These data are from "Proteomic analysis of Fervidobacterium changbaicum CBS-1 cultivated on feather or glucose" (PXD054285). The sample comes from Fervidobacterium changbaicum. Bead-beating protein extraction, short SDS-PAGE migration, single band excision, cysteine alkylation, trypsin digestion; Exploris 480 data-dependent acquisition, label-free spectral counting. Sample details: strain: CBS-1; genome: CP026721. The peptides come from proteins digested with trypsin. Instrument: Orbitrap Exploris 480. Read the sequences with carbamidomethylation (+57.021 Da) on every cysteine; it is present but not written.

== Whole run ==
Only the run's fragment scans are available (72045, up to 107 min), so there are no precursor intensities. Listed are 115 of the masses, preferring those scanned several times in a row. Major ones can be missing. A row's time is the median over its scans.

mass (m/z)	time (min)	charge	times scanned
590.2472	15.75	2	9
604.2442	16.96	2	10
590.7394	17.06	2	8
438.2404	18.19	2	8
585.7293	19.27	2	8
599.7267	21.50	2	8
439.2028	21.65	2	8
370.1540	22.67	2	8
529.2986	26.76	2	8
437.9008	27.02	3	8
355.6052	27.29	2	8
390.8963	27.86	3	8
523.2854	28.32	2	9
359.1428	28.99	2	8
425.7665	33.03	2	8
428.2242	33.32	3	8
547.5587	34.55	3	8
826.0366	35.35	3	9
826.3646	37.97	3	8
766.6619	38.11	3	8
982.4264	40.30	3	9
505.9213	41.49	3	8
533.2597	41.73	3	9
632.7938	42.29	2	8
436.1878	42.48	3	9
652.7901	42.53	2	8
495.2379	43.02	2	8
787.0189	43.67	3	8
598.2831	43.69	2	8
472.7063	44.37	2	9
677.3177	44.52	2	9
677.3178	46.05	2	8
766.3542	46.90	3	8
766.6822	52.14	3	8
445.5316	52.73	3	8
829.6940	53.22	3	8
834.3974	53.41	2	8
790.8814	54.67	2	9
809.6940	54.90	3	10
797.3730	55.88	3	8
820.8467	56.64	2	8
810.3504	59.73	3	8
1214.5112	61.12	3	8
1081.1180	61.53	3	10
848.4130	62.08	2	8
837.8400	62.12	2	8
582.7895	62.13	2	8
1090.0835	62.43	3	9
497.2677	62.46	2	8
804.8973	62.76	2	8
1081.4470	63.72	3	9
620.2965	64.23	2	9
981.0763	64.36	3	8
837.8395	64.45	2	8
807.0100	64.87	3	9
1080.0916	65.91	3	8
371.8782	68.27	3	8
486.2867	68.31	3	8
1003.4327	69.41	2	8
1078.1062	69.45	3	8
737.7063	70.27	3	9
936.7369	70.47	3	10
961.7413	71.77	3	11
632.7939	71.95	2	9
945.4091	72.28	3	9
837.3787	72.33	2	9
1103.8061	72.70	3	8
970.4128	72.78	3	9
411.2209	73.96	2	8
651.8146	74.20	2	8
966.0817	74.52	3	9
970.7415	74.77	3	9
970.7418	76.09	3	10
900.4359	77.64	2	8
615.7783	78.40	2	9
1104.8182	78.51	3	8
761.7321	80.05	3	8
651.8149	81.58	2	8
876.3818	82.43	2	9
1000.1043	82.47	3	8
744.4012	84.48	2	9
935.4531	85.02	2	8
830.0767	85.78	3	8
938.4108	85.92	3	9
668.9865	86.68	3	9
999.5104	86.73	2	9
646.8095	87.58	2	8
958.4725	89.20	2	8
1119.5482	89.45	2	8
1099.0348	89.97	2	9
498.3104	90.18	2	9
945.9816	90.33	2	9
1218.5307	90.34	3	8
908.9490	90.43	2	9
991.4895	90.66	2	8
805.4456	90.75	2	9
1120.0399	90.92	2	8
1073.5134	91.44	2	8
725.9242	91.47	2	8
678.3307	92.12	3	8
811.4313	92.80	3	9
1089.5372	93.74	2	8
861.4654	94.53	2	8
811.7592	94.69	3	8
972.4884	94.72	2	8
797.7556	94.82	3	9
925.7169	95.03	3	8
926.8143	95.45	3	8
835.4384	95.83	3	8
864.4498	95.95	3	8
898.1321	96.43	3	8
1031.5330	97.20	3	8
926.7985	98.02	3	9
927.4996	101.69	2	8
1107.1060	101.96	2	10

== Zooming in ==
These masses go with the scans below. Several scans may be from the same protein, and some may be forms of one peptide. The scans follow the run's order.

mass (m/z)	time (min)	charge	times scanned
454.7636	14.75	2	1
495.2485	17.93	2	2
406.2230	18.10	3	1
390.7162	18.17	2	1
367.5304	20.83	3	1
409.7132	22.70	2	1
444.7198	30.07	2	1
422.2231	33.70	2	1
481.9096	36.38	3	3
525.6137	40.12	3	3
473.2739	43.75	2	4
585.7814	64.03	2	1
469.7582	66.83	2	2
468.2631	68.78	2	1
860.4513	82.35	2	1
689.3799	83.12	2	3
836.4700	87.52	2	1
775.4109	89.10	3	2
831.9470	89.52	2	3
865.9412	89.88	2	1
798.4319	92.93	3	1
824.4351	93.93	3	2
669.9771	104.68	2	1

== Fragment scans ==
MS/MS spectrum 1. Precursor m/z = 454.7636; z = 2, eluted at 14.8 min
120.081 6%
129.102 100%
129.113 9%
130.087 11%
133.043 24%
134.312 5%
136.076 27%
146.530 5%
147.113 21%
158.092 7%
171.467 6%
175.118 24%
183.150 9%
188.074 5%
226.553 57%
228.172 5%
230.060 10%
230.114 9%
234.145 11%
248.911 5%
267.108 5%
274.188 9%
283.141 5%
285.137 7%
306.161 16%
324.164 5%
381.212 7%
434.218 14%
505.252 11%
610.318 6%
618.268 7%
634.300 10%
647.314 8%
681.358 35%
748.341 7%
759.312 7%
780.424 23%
Interpreted peaks:
129.102  y1-H2O
681.358  y6
780.424  y7
147.113  y1
130.087  y1-NH3
234.145  y2
381.212  y3
120.081  imm(F)
610.318  y5
228.172  b2
Peptide: KVATQFSK - very high, 99%

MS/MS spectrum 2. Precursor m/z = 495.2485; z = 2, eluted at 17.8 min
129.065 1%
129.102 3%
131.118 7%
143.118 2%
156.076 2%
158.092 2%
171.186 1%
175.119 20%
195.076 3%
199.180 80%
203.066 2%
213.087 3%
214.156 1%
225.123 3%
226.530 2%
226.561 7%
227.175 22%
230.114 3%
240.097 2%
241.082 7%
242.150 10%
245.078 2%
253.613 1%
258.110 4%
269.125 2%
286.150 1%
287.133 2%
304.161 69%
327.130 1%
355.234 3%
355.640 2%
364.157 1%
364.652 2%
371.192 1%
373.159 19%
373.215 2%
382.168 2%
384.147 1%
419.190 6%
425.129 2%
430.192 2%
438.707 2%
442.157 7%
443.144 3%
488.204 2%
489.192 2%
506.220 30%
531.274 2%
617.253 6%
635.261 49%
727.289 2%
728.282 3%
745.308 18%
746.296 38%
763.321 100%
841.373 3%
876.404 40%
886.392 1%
Interpreted peaks:
763.321  y6
199.180  a2
304.161  y2
635.261  y5
876.404  y7
746.296  y6-NH3
506.220  y4
227.175  b2
175.119  y1
373.159  y6-H2O(2+)
745.308  y6-H2O
242.150  int(LQ)
419.190  y3
617.253  y5-H2O
258.110  int(QE)
230.114  int(QE-CO)
355.234  b3
240.097  int(QE-H2O)
382.168  y6(2+)
489.192  y4-NH3
287.133  y2-NH3
488.204  y4-H2O
438.707  y7(2+)
430.192  y7-NH3(2+)
245.078  int(DE)
158.092  y1-NH3
203.066  int(SD)
253.613  y4(2+)
286.150  y2-H2O
371.192  int(LQE)
214.156  int(LQ-CO)
Peptide: ILQESDER - very high, 99%

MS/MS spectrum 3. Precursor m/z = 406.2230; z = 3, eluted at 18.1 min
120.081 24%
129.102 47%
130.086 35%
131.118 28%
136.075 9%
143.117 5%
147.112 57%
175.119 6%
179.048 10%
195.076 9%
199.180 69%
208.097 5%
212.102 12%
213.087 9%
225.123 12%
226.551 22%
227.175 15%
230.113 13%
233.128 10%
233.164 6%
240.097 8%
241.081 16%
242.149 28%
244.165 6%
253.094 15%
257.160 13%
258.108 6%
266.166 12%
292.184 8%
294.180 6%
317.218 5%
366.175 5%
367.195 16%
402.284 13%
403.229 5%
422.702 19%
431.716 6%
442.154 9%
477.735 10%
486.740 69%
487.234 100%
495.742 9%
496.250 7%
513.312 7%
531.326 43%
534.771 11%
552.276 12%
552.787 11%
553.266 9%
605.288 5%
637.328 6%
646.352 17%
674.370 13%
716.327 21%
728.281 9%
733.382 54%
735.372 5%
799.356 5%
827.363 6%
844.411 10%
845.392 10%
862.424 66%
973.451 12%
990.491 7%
Against scan 2, the neutral mass is about 227.16 Da heavier. The peaks in common include scan 2's b2. Moved by the same mass, divided by the ion's charge: that scan's y1 to 402.284 (y3 here), y2 to 531.326 (y4 here), y3 to 646.352 (y5 here), y4 to 733.382 (y6 here), y4(2+) to 367.195 (y6(2+) here).
Interpreted peaks:
487.234  y8-NH3(2+)
199.180  a2
486.740  y8-H2O(2+)
862.424  y7
147.112  y1
733.382  y6
129.102  y1-H2O
531.326  y4
130.086  y1-NH3
242.149  int(LQ)
646.352  y5
367.195  y6(2+)
227.175  b2
257.160  y4-H2O(2+)
230.113  int(QE-CO)
402.284  y3
266.166  y4(2+)
973.451  y8-NH3
844.411  y7-H2O
845.392  y7-NH3
477.735  b8-NH3(2+)
495.742  y8(2+)
240.097  int(QE-H2O)
513.312  y4-H2O
990.491  y8
431.716  y7(2+)
258.108  int(QE)
Peptide: ILQESDERVK - very high, 99%

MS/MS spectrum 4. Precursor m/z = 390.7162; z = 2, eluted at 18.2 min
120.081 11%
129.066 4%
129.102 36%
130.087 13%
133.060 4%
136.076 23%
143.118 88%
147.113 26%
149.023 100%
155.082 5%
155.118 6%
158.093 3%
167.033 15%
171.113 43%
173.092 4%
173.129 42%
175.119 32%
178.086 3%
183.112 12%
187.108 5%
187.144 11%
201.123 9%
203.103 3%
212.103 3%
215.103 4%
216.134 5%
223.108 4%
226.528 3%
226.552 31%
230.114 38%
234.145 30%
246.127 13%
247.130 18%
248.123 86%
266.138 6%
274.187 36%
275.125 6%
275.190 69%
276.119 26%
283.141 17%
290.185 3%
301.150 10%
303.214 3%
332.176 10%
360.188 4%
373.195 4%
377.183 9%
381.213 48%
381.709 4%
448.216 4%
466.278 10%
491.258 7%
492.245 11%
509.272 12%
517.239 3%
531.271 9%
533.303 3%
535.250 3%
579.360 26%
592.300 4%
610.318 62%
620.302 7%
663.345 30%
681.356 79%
Compared with scan 1, the neutral mass is about 128.09 Da lighter. Recurring here: that scan's y1, y2, y3, y5 and y6.
Interpreted peaks:
143.118  a2
681.356  y6
610.318  y5
381.213  y3
171.113  b2
129.102  y1-H2O
234.145  y2
663.345  y6-H2O
147.113  y1
283.141  int(ATQ-H2O)
130.087  y1-NH3
509.272  y4
492.245  y4-NH3
120.081  imm(F)
332.176  y6-H2O(2+)
301.150  int(ATQ)
377.183  int(TQF)
491.258  y4-H2O
216.134  y2-H2O
448.216  int(ATQF)
381.709  precursor-H2O(2+)
Peptide: VATQFSK - very high, 98%

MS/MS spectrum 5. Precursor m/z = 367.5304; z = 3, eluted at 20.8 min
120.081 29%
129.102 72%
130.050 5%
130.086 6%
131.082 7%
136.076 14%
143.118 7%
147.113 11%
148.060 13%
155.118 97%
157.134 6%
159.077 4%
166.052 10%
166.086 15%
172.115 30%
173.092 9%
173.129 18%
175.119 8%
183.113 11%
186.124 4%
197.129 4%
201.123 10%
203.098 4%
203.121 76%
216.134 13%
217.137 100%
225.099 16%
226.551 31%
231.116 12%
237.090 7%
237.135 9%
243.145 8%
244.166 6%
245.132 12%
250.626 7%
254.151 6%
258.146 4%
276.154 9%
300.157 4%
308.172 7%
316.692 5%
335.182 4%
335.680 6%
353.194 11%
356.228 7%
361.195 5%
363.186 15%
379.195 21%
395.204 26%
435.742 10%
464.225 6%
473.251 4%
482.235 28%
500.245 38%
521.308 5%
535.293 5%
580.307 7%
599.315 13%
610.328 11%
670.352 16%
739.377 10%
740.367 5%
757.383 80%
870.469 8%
Interpreted peaks:
757.383  y7
203.121  a2
500.245  y4
482.235  y4-H2O
395.204  int(SAVH)
379.195  y7(2+)
670.352  y6
363.186  y3
148.060  y1
599.315  y5
231.116  b2
353.194  int(HSK)
739.377  y7-H2O
435.742  y8(2+)
276.154  y2
173.092  y3-H2O(2+)
870.469  y8
250.626  y4(2+)
308.172  int(AVH)
335.680  y6(2+)
130.050  y1-H2O
335.182  int(HSK-H2O)
258.146  y2-H2O
300.157  y5(2+)
Peptide: VMISAVHSKE - very high, 99%

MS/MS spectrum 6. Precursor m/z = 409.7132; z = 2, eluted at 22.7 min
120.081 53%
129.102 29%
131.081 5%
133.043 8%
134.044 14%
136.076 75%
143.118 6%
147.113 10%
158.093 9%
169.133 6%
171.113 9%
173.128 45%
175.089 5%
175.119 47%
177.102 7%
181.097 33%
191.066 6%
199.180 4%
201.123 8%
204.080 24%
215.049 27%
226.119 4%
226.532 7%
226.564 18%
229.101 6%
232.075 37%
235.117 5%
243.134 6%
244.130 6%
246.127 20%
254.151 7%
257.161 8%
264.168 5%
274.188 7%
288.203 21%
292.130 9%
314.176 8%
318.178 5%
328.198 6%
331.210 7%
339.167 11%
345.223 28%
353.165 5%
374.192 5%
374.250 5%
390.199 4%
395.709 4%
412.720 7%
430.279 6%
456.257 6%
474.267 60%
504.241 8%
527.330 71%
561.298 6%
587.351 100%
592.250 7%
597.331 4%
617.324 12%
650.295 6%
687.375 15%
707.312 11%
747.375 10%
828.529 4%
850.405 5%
Interpreted peaks:
587.351  y5
474.267  y4
175.119  y1
232.075  b2
345.223  y3
204.080  a2
747.375  y6
158.093  y1-NH3
133.043  imm(C(cam))
257.161  y2-NH3
274.188  y2
456.257  y4-H2O
328.198  y3-NH3
374.192  y6(2+)
Peptide: ACLEAVR - very high, 99%

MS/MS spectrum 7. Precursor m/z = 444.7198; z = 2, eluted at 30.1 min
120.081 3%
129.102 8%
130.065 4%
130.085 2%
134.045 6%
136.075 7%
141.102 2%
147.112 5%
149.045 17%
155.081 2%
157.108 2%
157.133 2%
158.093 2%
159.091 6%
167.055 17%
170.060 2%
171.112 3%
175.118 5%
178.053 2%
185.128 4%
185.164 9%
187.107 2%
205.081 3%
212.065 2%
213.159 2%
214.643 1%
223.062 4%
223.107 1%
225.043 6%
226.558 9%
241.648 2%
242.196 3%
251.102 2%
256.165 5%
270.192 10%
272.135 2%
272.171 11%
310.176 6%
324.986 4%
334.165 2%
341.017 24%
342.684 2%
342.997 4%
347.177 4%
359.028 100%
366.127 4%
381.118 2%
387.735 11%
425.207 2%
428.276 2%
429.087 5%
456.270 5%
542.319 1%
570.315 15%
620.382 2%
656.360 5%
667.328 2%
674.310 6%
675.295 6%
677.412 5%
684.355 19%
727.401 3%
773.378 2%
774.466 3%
Interpreted peaks:
684.355  b5
570.315  b4
270.192  b2
134.045  y1
159.091  imm(W)
656.360  a5
456.270  b3
242.196  a2
205.081  y2
428.276  a3
667.328  b5-NH3
334.165  b5-NH3(2+)
342.684  b5(2+)
542.319  a4
Peptide: RLWNNAD - high, 95%

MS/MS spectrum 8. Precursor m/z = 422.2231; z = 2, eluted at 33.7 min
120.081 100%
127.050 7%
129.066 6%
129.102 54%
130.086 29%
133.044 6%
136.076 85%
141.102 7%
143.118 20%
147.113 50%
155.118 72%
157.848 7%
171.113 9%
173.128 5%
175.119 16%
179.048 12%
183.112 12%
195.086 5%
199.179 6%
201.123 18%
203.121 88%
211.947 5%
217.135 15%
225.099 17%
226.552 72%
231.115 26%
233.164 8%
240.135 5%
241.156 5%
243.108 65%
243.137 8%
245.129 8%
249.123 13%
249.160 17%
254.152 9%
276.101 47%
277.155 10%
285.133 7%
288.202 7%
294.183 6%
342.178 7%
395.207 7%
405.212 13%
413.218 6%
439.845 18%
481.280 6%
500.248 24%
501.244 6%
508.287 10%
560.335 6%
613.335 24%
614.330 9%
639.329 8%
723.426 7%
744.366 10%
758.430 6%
Compared with scan 5, the neutral mass is about 257.14 Da lighter. Recurring here: scan 5's b2. Moved by the same mass: that scan's y4 to 243.108 (y2 here), y5 to 342.178 (y3 here), y6 to 413.218 (y4 here), y7 to 500.248 (y5 here), y8 to 613.335 (y6 here).
Interpreted peaks:
203.121  a2
243.108  y2
231.115  b2
613.335  y6
500.248  y5
225.099  y2-H2O
744.366  y7
395.207  y4-H2O
342.178  y3
413.218  y4
Peptide: VMISAVHS - very high, 99%

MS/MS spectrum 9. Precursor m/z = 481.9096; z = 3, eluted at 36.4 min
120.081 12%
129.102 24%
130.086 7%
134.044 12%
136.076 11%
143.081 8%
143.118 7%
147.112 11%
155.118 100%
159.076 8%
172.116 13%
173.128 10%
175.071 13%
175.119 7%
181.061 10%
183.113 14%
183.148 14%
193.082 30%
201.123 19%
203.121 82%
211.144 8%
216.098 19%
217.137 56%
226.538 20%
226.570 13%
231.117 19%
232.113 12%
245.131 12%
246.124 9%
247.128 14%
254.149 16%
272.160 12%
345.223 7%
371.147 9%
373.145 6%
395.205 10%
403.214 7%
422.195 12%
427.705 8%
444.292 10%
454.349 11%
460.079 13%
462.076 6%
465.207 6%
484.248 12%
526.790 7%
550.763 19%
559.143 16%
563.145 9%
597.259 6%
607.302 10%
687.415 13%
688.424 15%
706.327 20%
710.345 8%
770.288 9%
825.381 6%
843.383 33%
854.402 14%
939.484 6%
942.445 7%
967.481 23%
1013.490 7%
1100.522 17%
Compared with scan 5, this peptide measures about 343.14 Da heavier. Recurring here: that scan's b2. Shifted by that mass, divided by the ion's charge: scan 5's y3 to 706.327 (y6 here), y4 to 843.383 (y7 here), y4(2+) to 422.195 (y7(2+) here), y5 to 942.445 (y8 here), y6 to 1013.490 (y9 here).
Interpreted peaks:
203.121  a2
843.383  y7
706.327  y6
231.117  b2
550.763  y10(2+)
1100.522  y10
254.149  int(ISA-H2O)
247.128  y2
422.195  y7(2+)
134.044  y1
272.160  int(ISA)
607.302  y11(2+)
395.205  int(SAVH)
942.445  y8
1013.490  y9
825.381  y7-H2O
Peptide: VMISAVHSKEDLD - very high, 99%

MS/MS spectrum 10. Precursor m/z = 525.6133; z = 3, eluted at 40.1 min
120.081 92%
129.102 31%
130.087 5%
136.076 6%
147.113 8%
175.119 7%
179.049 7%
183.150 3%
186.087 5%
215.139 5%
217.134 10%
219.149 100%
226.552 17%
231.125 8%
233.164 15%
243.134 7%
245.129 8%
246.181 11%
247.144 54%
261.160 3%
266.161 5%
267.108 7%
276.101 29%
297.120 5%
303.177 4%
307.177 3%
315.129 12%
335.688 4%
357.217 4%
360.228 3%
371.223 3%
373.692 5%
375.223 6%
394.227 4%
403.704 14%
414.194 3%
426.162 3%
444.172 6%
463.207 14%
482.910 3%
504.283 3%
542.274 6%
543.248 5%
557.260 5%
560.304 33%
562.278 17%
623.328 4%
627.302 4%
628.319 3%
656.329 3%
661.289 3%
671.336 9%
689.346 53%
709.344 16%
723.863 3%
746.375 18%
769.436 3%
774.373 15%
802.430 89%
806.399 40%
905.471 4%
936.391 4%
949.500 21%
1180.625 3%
Interpreted peaks:
560.304  y5
129.102  y1-H2O
746.375  y6
147.113  y1
373.692  y6(2+)
130.087  y1-NH3
261.160  y2
360.228  y3
628.319  y10-H2O(2+)
Peptide: ATKGRWQWAEVNK isolated at M+1 - very low, 30%
Likely co-fragmented peptide: VFIEGQEVK [z=2] - y2 246.181, b2 247.144, y3 375.223, y6 689.346, y7 802.430, y8 949.500

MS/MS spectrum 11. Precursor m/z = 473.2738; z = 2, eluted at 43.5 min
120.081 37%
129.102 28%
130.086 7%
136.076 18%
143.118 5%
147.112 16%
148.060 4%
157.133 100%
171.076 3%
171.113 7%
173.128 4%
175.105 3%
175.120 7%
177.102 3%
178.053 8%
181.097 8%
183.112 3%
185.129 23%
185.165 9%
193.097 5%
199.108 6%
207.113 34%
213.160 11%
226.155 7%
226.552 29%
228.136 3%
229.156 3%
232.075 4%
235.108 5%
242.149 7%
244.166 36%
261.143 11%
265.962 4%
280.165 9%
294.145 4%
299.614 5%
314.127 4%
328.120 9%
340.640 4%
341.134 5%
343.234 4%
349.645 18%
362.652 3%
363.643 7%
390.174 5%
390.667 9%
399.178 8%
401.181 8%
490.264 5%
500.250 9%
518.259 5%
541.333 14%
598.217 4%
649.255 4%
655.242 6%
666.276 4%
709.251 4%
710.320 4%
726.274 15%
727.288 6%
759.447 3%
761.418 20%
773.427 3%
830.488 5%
Interpreted peaks:
157.133  a2
244.166  y2
129.102  y1-H2O
185.129  b2
761.418  y7
136.076  imm(Y)
147.112  y1
541.333  y5
130.086  y1-NH3
242.149  b3
226.155  y2-H2O
343.234  y3
Peptide: AIGYPTVPK - very high, 99%

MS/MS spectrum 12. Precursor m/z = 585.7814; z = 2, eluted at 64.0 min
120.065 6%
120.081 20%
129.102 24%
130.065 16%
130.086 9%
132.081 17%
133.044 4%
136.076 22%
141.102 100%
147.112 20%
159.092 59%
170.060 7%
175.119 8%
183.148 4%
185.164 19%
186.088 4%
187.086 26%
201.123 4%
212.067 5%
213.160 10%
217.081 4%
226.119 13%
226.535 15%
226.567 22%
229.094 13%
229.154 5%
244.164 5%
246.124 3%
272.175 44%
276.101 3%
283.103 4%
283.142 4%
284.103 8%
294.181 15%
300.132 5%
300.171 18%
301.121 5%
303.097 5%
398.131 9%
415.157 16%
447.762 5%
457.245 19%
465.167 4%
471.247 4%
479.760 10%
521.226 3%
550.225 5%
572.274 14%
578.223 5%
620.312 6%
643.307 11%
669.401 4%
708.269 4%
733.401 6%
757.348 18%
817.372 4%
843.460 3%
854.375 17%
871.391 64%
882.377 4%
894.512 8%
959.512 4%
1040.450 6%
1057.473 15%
Interpreted peaks:
871.391  y7
159.092  imm(W)
272.175  a2
129.102  y1-H2O
136.076  imm(Y)
120.081  imm(F)
147.112  y1
457.245  y3
300.171  b2
757.348  y6
854.375  y7-NH3
415.157  int(NNAD)
294.181  y2
1057.473  y8
572.274  y4
229.094  int(NN)
643.307  y5
130.086  y1-NH3
1040.450  y8-NH3
300.132  int(NNA)
186.088  int(NA)
Peptide: LWNNADYFK - very high, 99%

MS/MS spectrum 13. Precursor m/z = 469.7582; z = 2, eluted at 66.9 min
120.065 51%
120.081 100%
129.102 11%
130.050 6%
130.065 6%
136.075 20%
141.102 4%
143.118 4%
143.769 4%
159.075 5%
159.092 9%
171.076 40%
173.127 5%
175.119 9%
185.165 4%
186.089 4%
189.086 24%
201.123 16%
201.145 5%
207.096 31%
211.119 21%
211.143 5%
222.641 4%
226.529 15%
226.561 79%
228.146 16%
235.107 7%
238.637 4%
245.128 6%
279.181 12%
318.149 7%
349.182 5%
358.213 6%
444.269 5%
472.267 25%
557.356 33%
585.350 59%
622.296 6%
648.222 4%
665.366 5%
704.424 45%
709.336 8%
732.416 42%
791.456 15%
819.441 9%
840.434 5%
Interpreted peaks:
120.081  imm(F)
585.350  b5
120.065  y1
704.424  a6
732.416  b6
557.356  a5
207.096  y2
472.267  b4
189.086  y2-H2O
211.119  b2-NH3
228.146  b2
791.456  a7
819.441  b7
235.107  int(FS)
245.128  int(PF)
358.213  int(PFL)
444.269  a4
Peptide: ARPFLFST - very high, 98%

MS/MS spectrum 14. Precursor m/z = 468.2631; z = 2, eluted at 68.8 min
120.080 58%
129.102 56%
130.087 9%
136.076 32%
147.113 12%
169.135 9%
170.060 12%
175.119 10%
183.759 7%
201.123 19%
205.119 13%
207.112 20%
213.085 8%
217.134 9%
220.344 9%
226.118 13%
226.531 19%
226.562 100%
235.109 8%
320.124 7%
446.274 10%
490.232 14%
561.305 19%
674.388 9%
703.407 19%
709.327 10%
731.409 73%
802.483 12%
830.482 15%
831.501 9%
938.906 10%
Interpreted peaks:
731.409  b7
120.080  imm(F)
561.305  b5
830.482  b8
205.119  y2
802.483  a8
446.274  b4
674.388  b6
320.124  int(GFD)
Peptide: KLGFDLGVS - very high, 99%

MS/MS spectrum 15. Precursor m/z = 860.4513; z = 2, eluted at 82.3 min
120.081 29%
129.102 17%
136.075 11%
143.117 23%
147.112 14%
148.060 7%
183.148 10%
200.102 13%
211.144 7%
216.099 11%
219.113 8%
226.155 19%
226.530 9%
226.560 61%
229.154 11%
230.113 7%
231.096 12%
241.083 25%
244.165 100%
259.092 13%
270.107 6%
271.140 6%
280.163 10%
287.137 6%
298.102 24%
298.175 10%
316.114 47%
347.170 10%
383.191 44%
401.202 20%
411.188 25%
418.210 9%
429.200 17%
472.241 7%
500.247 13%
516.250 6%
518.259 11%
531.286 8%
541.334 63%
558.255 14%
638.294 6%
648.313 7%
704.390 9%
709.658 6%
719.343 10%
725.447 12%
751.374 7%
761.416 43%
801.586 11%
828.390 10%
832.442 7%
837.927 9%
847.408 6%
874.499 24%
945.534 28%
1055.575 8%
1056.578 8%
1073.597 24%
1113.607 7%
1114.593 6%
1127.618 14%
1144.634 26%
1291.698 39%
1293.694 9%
Against scan 11, this peptide measures about 774.35 Da heavier. Shared peaks include that scan's y1, y2, y5 and y7.
Interpreted peaks:
244.165  y2
541.334  y5
316.114  b3
761.416  y7
1291.698  y12
120.081  imm(F)
945.534  y9
1144.634  y11
411.188  b4-H2O
241.083  b2-H2O
874.499  y8
298.102  b3-H2O
1073.597  y10
401.202  a4
226.155  y2-H2O
429.200  b4
129.102  y1-H2O
147.112  y1
558.255  b5-H2O
259.092  b2
200.102  int(AQ)
231.096  a2
136.075  imm(Y)
280.163  int(PTV-H2O)
347.170  int(FAQ)
828.390  b8-H2O
298.175  int(PTV)
704.390  y6
418.210  int(FAQA)
1056.578  y10-NH3
219.113  int(FA)
271.140  int(AQA)
Peptide: EEGIFAQAIGYPTVPK - very high, 99%

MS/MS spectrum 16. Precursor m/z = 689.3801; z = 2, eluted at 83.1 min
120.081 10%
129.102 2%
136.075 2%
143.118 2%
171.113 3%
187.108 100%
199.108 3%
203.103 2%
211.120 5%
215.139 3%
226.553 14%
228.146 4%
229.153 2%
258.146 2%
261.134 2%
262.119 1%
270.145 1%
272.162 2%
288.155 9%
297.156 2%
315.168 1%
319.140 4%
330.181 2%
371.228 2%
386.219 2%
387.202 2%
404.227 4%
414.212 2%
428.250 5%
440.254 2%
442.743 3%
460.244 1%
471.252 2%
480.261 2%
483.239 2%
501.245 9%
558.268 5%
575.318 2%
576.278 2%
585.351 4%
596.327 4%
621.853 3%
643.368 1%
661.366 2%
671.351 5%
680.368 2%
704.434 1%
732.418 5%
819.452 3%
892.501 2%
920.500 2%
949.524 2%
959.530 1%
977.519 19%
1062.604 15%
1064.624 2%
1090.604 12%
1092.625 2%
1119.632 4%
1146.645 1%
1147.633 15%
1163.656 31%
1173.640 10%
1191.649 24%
Relative to scan 13, the neutral mass is about 439.24 Da heavier. Recurring here: that scan's b2, b5, b6 and b7.
Interpreted peaks:
187.108  y2
1163.656  a11
1191.649  b11
977.519  b9
1062.604  a10
1090.604  b10
120.081  imm(F)
1173.640  b11-H2O
288.155  y3
211.120  b2-NH3
732.418  b6
596.327  b11(2+)
585.351  b5
228.146  b2
171.113  int(GL)
215.139  int(LT)
199.108  int(TP)
819.452  b7
143.118  int(GL-CO)
920.500  b8
949.524  a9
480.261  b9-H2O(2+)
680.368  precursor-H2O(2+)
272.162  int(TGL)
440.254  y5-H2O
892.501  a8
270.145  y3-H2O
Peptide: ARPFLFSTGLTPA - very high, 99%

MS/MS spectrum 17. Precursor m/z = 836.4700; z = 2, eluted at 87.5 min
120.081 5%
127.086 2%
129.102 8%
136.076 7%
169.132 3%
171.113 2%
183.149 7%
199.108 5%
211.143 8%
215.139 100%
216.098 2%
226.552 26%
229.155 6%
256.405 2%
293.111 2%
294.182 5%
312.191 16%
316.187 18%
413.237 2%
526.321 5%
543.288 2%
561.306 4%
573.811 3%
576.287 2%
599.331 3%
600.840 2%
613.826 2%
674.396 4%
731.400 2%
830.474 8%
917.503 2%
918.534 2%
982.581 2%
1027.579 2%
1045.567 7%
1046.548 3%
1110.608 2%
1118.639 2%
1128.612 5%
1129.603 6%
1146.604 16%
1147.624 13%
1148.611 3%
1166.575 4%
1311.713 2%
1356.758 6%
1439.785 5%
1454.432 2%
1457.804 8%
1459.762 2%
Against scan 14, this peptide measures about 736.41 Da heavier. Recurring here: that scan's b5, b6, b7 and b8.
Interpreted peaks:
215.139  y2
316.187  y3
1146.604  b11
312.191  int(TPI)
1457.804  b14
211.143  int(PI)
830.474  b8
183.149  int(PI-CO)
1045.567  b10
1129.603  b11-NH3
1356.758  b13
526.321  y5
199.108  int(TP)
1128.612  b11-H2O
1439.785  b14-H2O
294.182  int(TPI-H2O)
120.081  imm(F)
561.306  b5
674.396  b6
573.811  b11(2+)
731.400  b7
413.237  int(TPIT)
917.503  b9
171.113  int(LG)
613.826  b12-NH3(2+)
543.288  b5-H2O
216.098  int(SQ)
Peptide: KLGFDLGVSQTPITPV - very high, 99%

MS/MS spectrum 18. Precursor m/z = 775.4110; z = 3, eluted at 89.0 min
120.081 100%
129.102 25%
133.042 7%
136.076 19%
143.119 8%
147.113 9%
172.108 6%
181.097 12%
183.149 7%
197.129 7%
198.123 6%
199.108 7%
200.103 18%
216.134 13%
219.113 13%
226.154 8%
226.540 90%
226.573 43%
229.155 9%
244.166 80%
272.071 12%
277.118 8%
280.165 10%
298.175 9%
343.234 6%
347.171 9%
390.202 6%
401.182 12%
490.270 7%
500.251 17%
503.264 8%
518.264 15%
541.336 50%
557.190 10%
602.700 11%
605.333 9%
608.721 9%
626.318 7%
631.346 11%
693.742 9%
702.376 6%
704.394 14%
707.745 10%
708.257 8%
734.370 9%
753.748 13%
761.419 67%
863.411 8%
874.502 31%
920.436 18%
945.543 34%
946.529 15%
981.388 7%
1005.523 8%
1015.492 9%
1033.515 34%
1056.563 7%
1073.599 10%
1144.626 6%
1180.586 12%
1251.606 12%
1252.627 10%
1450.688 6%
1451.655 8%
Compared with scan 15, this peptide measures about 604.32 Da heavier. Shared peaks include scan 15's y2, y5, y6, y7, y8, y9, y10 and y11. Moved by the same mass: that scan's b2 to 863.411 (b7 here), b3 to 920.436 (b8 here), b4 to 1033.515 (b9 here).
Interpreted peaks:
120.081  imm(F)
244.166  y2
761.419  y7
541.336  y5
945.543  y9
1033.515  b9
874.502  y8
129.102  y1-H2O
136.076  imm(Y)
920.436  b8
200.103  int(AQ)
704.394  y6
219.113  int(FA)
216.134  b2
1180.586  b10
1073.599  y10
280.165  int(PTV-H2O)
147.113  y1
605.333  b5
734.370  b6
347.171  int(FAQ)
298.175  int(PTV)
863.411  b7
226.154  y2-H2O
277.118  int(FE)
1005.523  a9
197.129  int(VP)
199.108  b2-NH3
626.318  b11(2+)
1056.563  y10-NH3
343.234  y3
172.108  int(AQ-CO)
390.202  int(ELF)
1144.626  y11
198.123  b2-H2O
Peptide: SKELFEEGIFAQAIGYPTVPK - very high, 99%

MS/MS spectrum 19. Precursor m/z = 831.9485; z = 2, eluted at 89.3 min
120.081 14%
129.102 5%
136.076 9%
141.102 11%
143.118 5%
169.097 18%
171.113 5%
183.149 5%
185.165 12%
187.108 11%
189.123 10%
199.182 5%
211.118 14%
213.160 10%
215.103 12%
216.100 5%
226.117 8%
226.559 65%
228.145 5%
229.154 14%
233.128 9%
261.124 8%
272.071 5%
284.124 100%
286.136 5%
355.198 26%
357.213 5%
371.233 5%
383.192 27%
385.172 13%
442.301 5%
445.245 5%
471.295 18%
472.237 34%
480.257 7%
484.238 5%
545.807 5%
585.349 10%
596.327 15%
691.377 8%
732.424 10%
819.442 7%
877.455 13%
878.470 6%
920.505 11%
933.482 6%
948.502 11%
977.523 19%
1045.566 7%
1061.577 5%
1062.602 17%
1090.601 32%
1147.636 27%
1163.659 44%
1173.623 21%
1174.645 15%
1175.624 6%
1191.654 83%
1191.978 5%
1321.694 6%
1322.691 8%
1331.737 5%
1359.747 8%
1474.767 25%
Relative to scan 16, the neutral mass is about 285.14 Da heavier. The peaks in common include that scan's b5, b6, b7, b8, b9, b10, b11 and b11(2+). Moved by the same mass: that scan's y2 to 472.237 (y5 here).
Interpreted peaks:
284.124  int(PAD)
1191.654  b11
1163.659  a11
472.237  y5
1090.601  b10
383.192  int(PADV)
1474.767  b14
1173.623  b11-H2O
977.523  b9
1062.602  a10
1174.645  b11-NH3
596.327  b11(2+)
211.118  b2-NH3
120.081  imm(F)
385.172  int(TPAD)
920.505  b8
189.123  y2
732.424  b6
585.349  b5
1359.747  b13
819.442  b7
480.257  b9-H2O(2+)
1331.737  a13
228.145  b2
545.807  b10(2+)
286.136  y3-H2O
171.113  y2-H2O
Peptide: ARPFLFSTGLTPADVA - high, 95%

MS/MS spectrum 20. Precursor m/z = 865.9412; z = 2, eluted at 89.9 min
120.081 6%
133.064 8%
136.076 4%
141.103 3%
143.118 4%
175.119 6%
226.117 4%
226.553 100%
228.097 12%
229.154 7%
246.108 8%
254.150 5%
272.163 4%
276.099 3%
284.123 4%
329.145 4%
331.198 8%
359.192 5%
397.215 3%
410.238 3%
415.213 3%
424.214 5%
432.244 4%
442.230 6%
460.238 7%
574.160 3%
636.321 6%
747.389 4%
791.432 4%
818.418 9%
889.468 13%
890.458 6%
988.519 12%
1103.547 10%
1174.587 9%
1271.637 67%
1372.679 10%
Interpreted peaks:
1271.637  y12
228.097  b3-H2O
988.519  y9
1372.679  y13
1103.547  y10
1174.587  y11
818.418  y7
331.198  a4
246.108  b3
460.238  b5
636.321  y12(2+)
442.230  b5-H2O
175.119  y1
359.192  b4
747.389  y6
284.123  int(PAD)
432.244  a5
Peptide: STGLTPADVAACLEAVR - very high, 99%

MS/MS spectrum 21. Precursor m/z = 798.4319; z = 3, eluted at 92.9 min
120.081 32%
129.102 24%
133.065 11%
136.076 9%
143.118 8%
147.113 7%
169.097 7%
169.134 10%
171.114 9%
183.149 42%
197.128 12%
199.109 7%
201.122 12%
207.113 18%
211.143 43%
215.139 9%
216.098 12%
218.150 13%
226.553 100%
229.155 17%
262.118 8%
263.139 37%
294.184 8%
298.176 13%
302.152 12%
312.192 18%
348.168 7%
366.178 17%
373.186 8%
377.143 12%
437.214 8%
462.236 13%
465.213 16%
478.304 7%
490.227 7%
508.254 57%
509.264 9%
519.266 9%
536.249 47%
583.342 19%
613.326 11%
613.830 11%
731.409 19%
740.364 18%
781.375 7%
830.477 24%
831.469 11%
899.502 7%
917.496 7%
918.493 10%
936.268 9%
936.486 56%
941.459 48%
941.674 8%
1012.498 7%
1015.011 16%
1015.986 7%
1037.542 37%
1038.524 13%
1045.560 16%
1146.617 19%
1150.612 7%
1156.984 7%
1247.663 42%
Relative to scan 17, this peptide measures about 721.35 Da heavier. The peaks in common include scan 17's b7, b8, b9, b10 and b11. Shifted by that mass: that scan's y2 to 936.486 (y8 here), y3 to 1037.542 (y9 here), y5 to 1247.663 (y11 here).
Interpreted peaks:
936.486  y8
1247.663  y11
1037.542  y9
120.081  imm(F)
830.477  b8
129.102  y1-H2O
731.409  b7
1146.617  b11
312.192  int(TPI)
740.364  y6
1045.560  b10
218.150  y2
298.176  int(TPV)
201.122  y2-NH3
613.830  b12-NH3(2+)
613.326  b12-H2O(2+)
136.076  imm(Y)
519.266  y9(2+)
917.496  b9
147.113  y1
899.502  b9-H2O
1150.612  y10
Peptide: KLGFDLGVSQTPITPVMLYDAK - very high, 99%

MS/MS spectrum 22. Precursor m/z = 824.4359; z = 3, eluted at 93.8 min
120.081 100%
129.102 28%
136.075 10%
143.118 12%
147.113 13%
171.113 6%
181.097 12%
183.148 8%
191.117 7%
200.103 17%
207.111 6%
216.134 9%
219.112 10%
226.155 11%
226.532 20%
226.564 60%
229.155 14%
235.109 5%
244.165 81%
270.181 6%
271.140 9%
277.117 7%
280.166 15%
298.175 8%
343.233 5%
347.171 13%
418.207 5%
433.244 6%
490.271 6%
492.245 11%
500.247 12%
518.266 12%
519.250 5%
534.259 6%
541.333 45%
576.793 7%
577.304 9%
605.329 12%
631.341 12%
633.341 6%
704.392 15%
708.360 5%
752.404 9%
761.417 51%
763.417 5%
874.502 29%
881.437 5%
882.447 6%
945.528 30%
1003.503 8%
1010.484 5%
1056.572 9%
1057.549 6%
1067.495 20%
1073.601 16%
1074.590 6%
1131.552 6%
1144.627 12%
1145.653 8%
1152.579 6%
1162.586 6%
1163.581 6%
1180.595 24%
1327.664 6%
Compared with scan 18, the neutral mass is about 147.07 Da heavier. Shared peaks include that scan's y3, y5, y6, y7, y8, y9, y10 and y11. Moved by the same mass: that scan's b5 to 752.404 (b6 here), b6 to 881.437 (b7 here), b7 to 1010.484 (b8 here), b8 to 1067.495 (b9 here), b9 to 1180.595 (b10 here).
Interpreted peaks:
120.081  imm(F)
244.165  y2
761.417  y7
541.333  y5
945.528  y9
874.502  y8
129.102  y1-H2O
1180.595  b10
1067.495  b9
200.103  int(AQ)
1073.601  y10
280.166  int(PTV-H2O)
704.392  y6
347.171  int(FAQ)
147.113  y1
605.329  b5
1144.627  y11
143.118  int(GI-CO)
226.155  y2-H2O
492.245  b4
136.075  imm(Y)
219.112  int(FA)
216.134  int(SK)
752.404  b6
1056.572  y10-NH3
271.140  int(AQA)
298.175  int(PTV)
191.117  int(FA-CO)
277.117  int(FE)
534.259  b9(2+)
1327.664  b11
1162.586  b10-H2O
1163.581  b10-NH3
207.111  a2
171.113  int(GI)
418.207  int(FAQA)
1010.484  b8
881.437  b7
235.109  b2
343.233  y3
Peptide: FSKELFEEGIFAQAIGYPTVPK - very high, 99%

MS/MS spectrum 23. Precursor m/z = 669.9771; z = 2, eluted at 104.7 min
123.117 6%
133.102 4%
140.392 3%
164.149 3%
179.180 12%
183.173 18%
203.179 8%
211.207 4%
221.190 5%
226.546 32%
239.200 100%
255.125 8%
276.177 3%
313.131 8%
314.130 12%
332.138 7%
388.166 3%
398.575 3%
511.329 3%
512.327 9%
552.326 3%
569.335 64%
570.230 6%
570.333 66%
Interpreted peaks: -
Peptide: not identified

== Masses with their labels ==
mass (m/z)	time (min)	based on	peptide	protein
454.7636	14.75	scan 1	KVATQFSK	8-amino-7-ketopelargonate synthase (A0ABX5QS44)
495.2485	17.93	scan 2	ILQESDER	8-amino-7-ketopelargonate synthase (A0ABX5QS44)
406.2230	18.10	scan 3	ILQESDERVK	8-amino-7-ketopelargonate synthase (A0ABX5QS44)
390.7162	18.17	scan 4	VATQFSK	8-amino-7-ketopelargonate synthase (A0ABX5QS44)
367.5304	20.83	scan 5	VMISAVHSKE	8-amino-7-ketopelargonate synthase (A0ABX5QS44)
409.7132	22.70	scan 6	ACLEAVR	8-amino-7-ketopelargonate synthase (A0ABX5QS44)
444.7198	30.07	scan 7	RLWNNAD	8-amino-7-ketopelargonate synthase (A0ABX5QS44)
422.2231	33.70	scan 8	VMISAVHS	8-amino-7-ketopelargonate synthase (A0ABX5QS44)
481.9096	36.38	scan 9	VMISAVHSKEDLD	8-amino-7-ketopelargonate synthase (A0ABX5QS44)
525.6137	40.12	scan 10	ATKGRWQWAEVNK isolated at M+1 (only a guess)	-
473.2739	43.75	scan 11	AIGYPTVPK	8-amino-7-ketopelargonate synthase (A0ABX5QS44)
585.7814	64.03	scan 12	LWNNADYFK	8-amino-7-ketopelargonate synthase (A0ABX5QS44)
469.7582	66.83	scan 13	ARPFLFST	8-amino-7-ketopelargonate synthase (A0ABX5QS44)
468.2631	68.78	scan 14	KLGFDLGVS	8-amino-7-ketopelargonate synthase (A0ABX5QS44)
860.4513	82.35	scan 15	EEGIFAQAIGYPTVPK	8-amino-7-ketopelargonate synthase (A0ABX5QS44)
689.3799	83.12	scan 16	ARPFLFSTGLTPA	8-amino-7-ketopelargonate synthase (A0ABX5QS44)
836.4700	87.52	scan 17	KLGFDLGVSQTPITPV	8-amino-7-ketopelargonate synthase (A0ABX5QS44)
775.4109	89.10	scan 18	SKELFEEGIFAQAIGYPTVPK	8-amino-7-ketopelargonate synthase (A0ABX5QS44)
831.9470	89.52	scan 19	ARPFLFSTGLTPADVA	8-amino-7-ketopelargonate synthase (A0ABX5QS44)
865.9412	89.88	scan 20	STGLTPADVAACLEAVR	8-amino-7-ketopelargonate synthase (A0ABX5QS44)
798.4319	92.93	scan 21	KLGFDLGVSQTPITPVMLYDAK	8-amino-7-ketopelargonate synthase (A0ABX5QS44)
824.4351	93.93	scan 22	FSKELFEEGIFAQAIGYPTVPK	8-amino-7-ketopelargonate synthase (A0ABX5QS44)
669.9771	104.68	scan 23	unassigned	-

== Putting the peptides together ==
- Scans 1, 2, 3, 4, 5, 6, 7, 8, 9, 11, 12, 13, 14, 15, 16, 17, 18, 19, 20, 21 and 22: 21 peptides of 8-amino-7-ketopelargonate synthase (CBS1_05690, A0ABX5QS44). These scans cover residues 266-308, 313-360 and 367-379 of its 395 residues.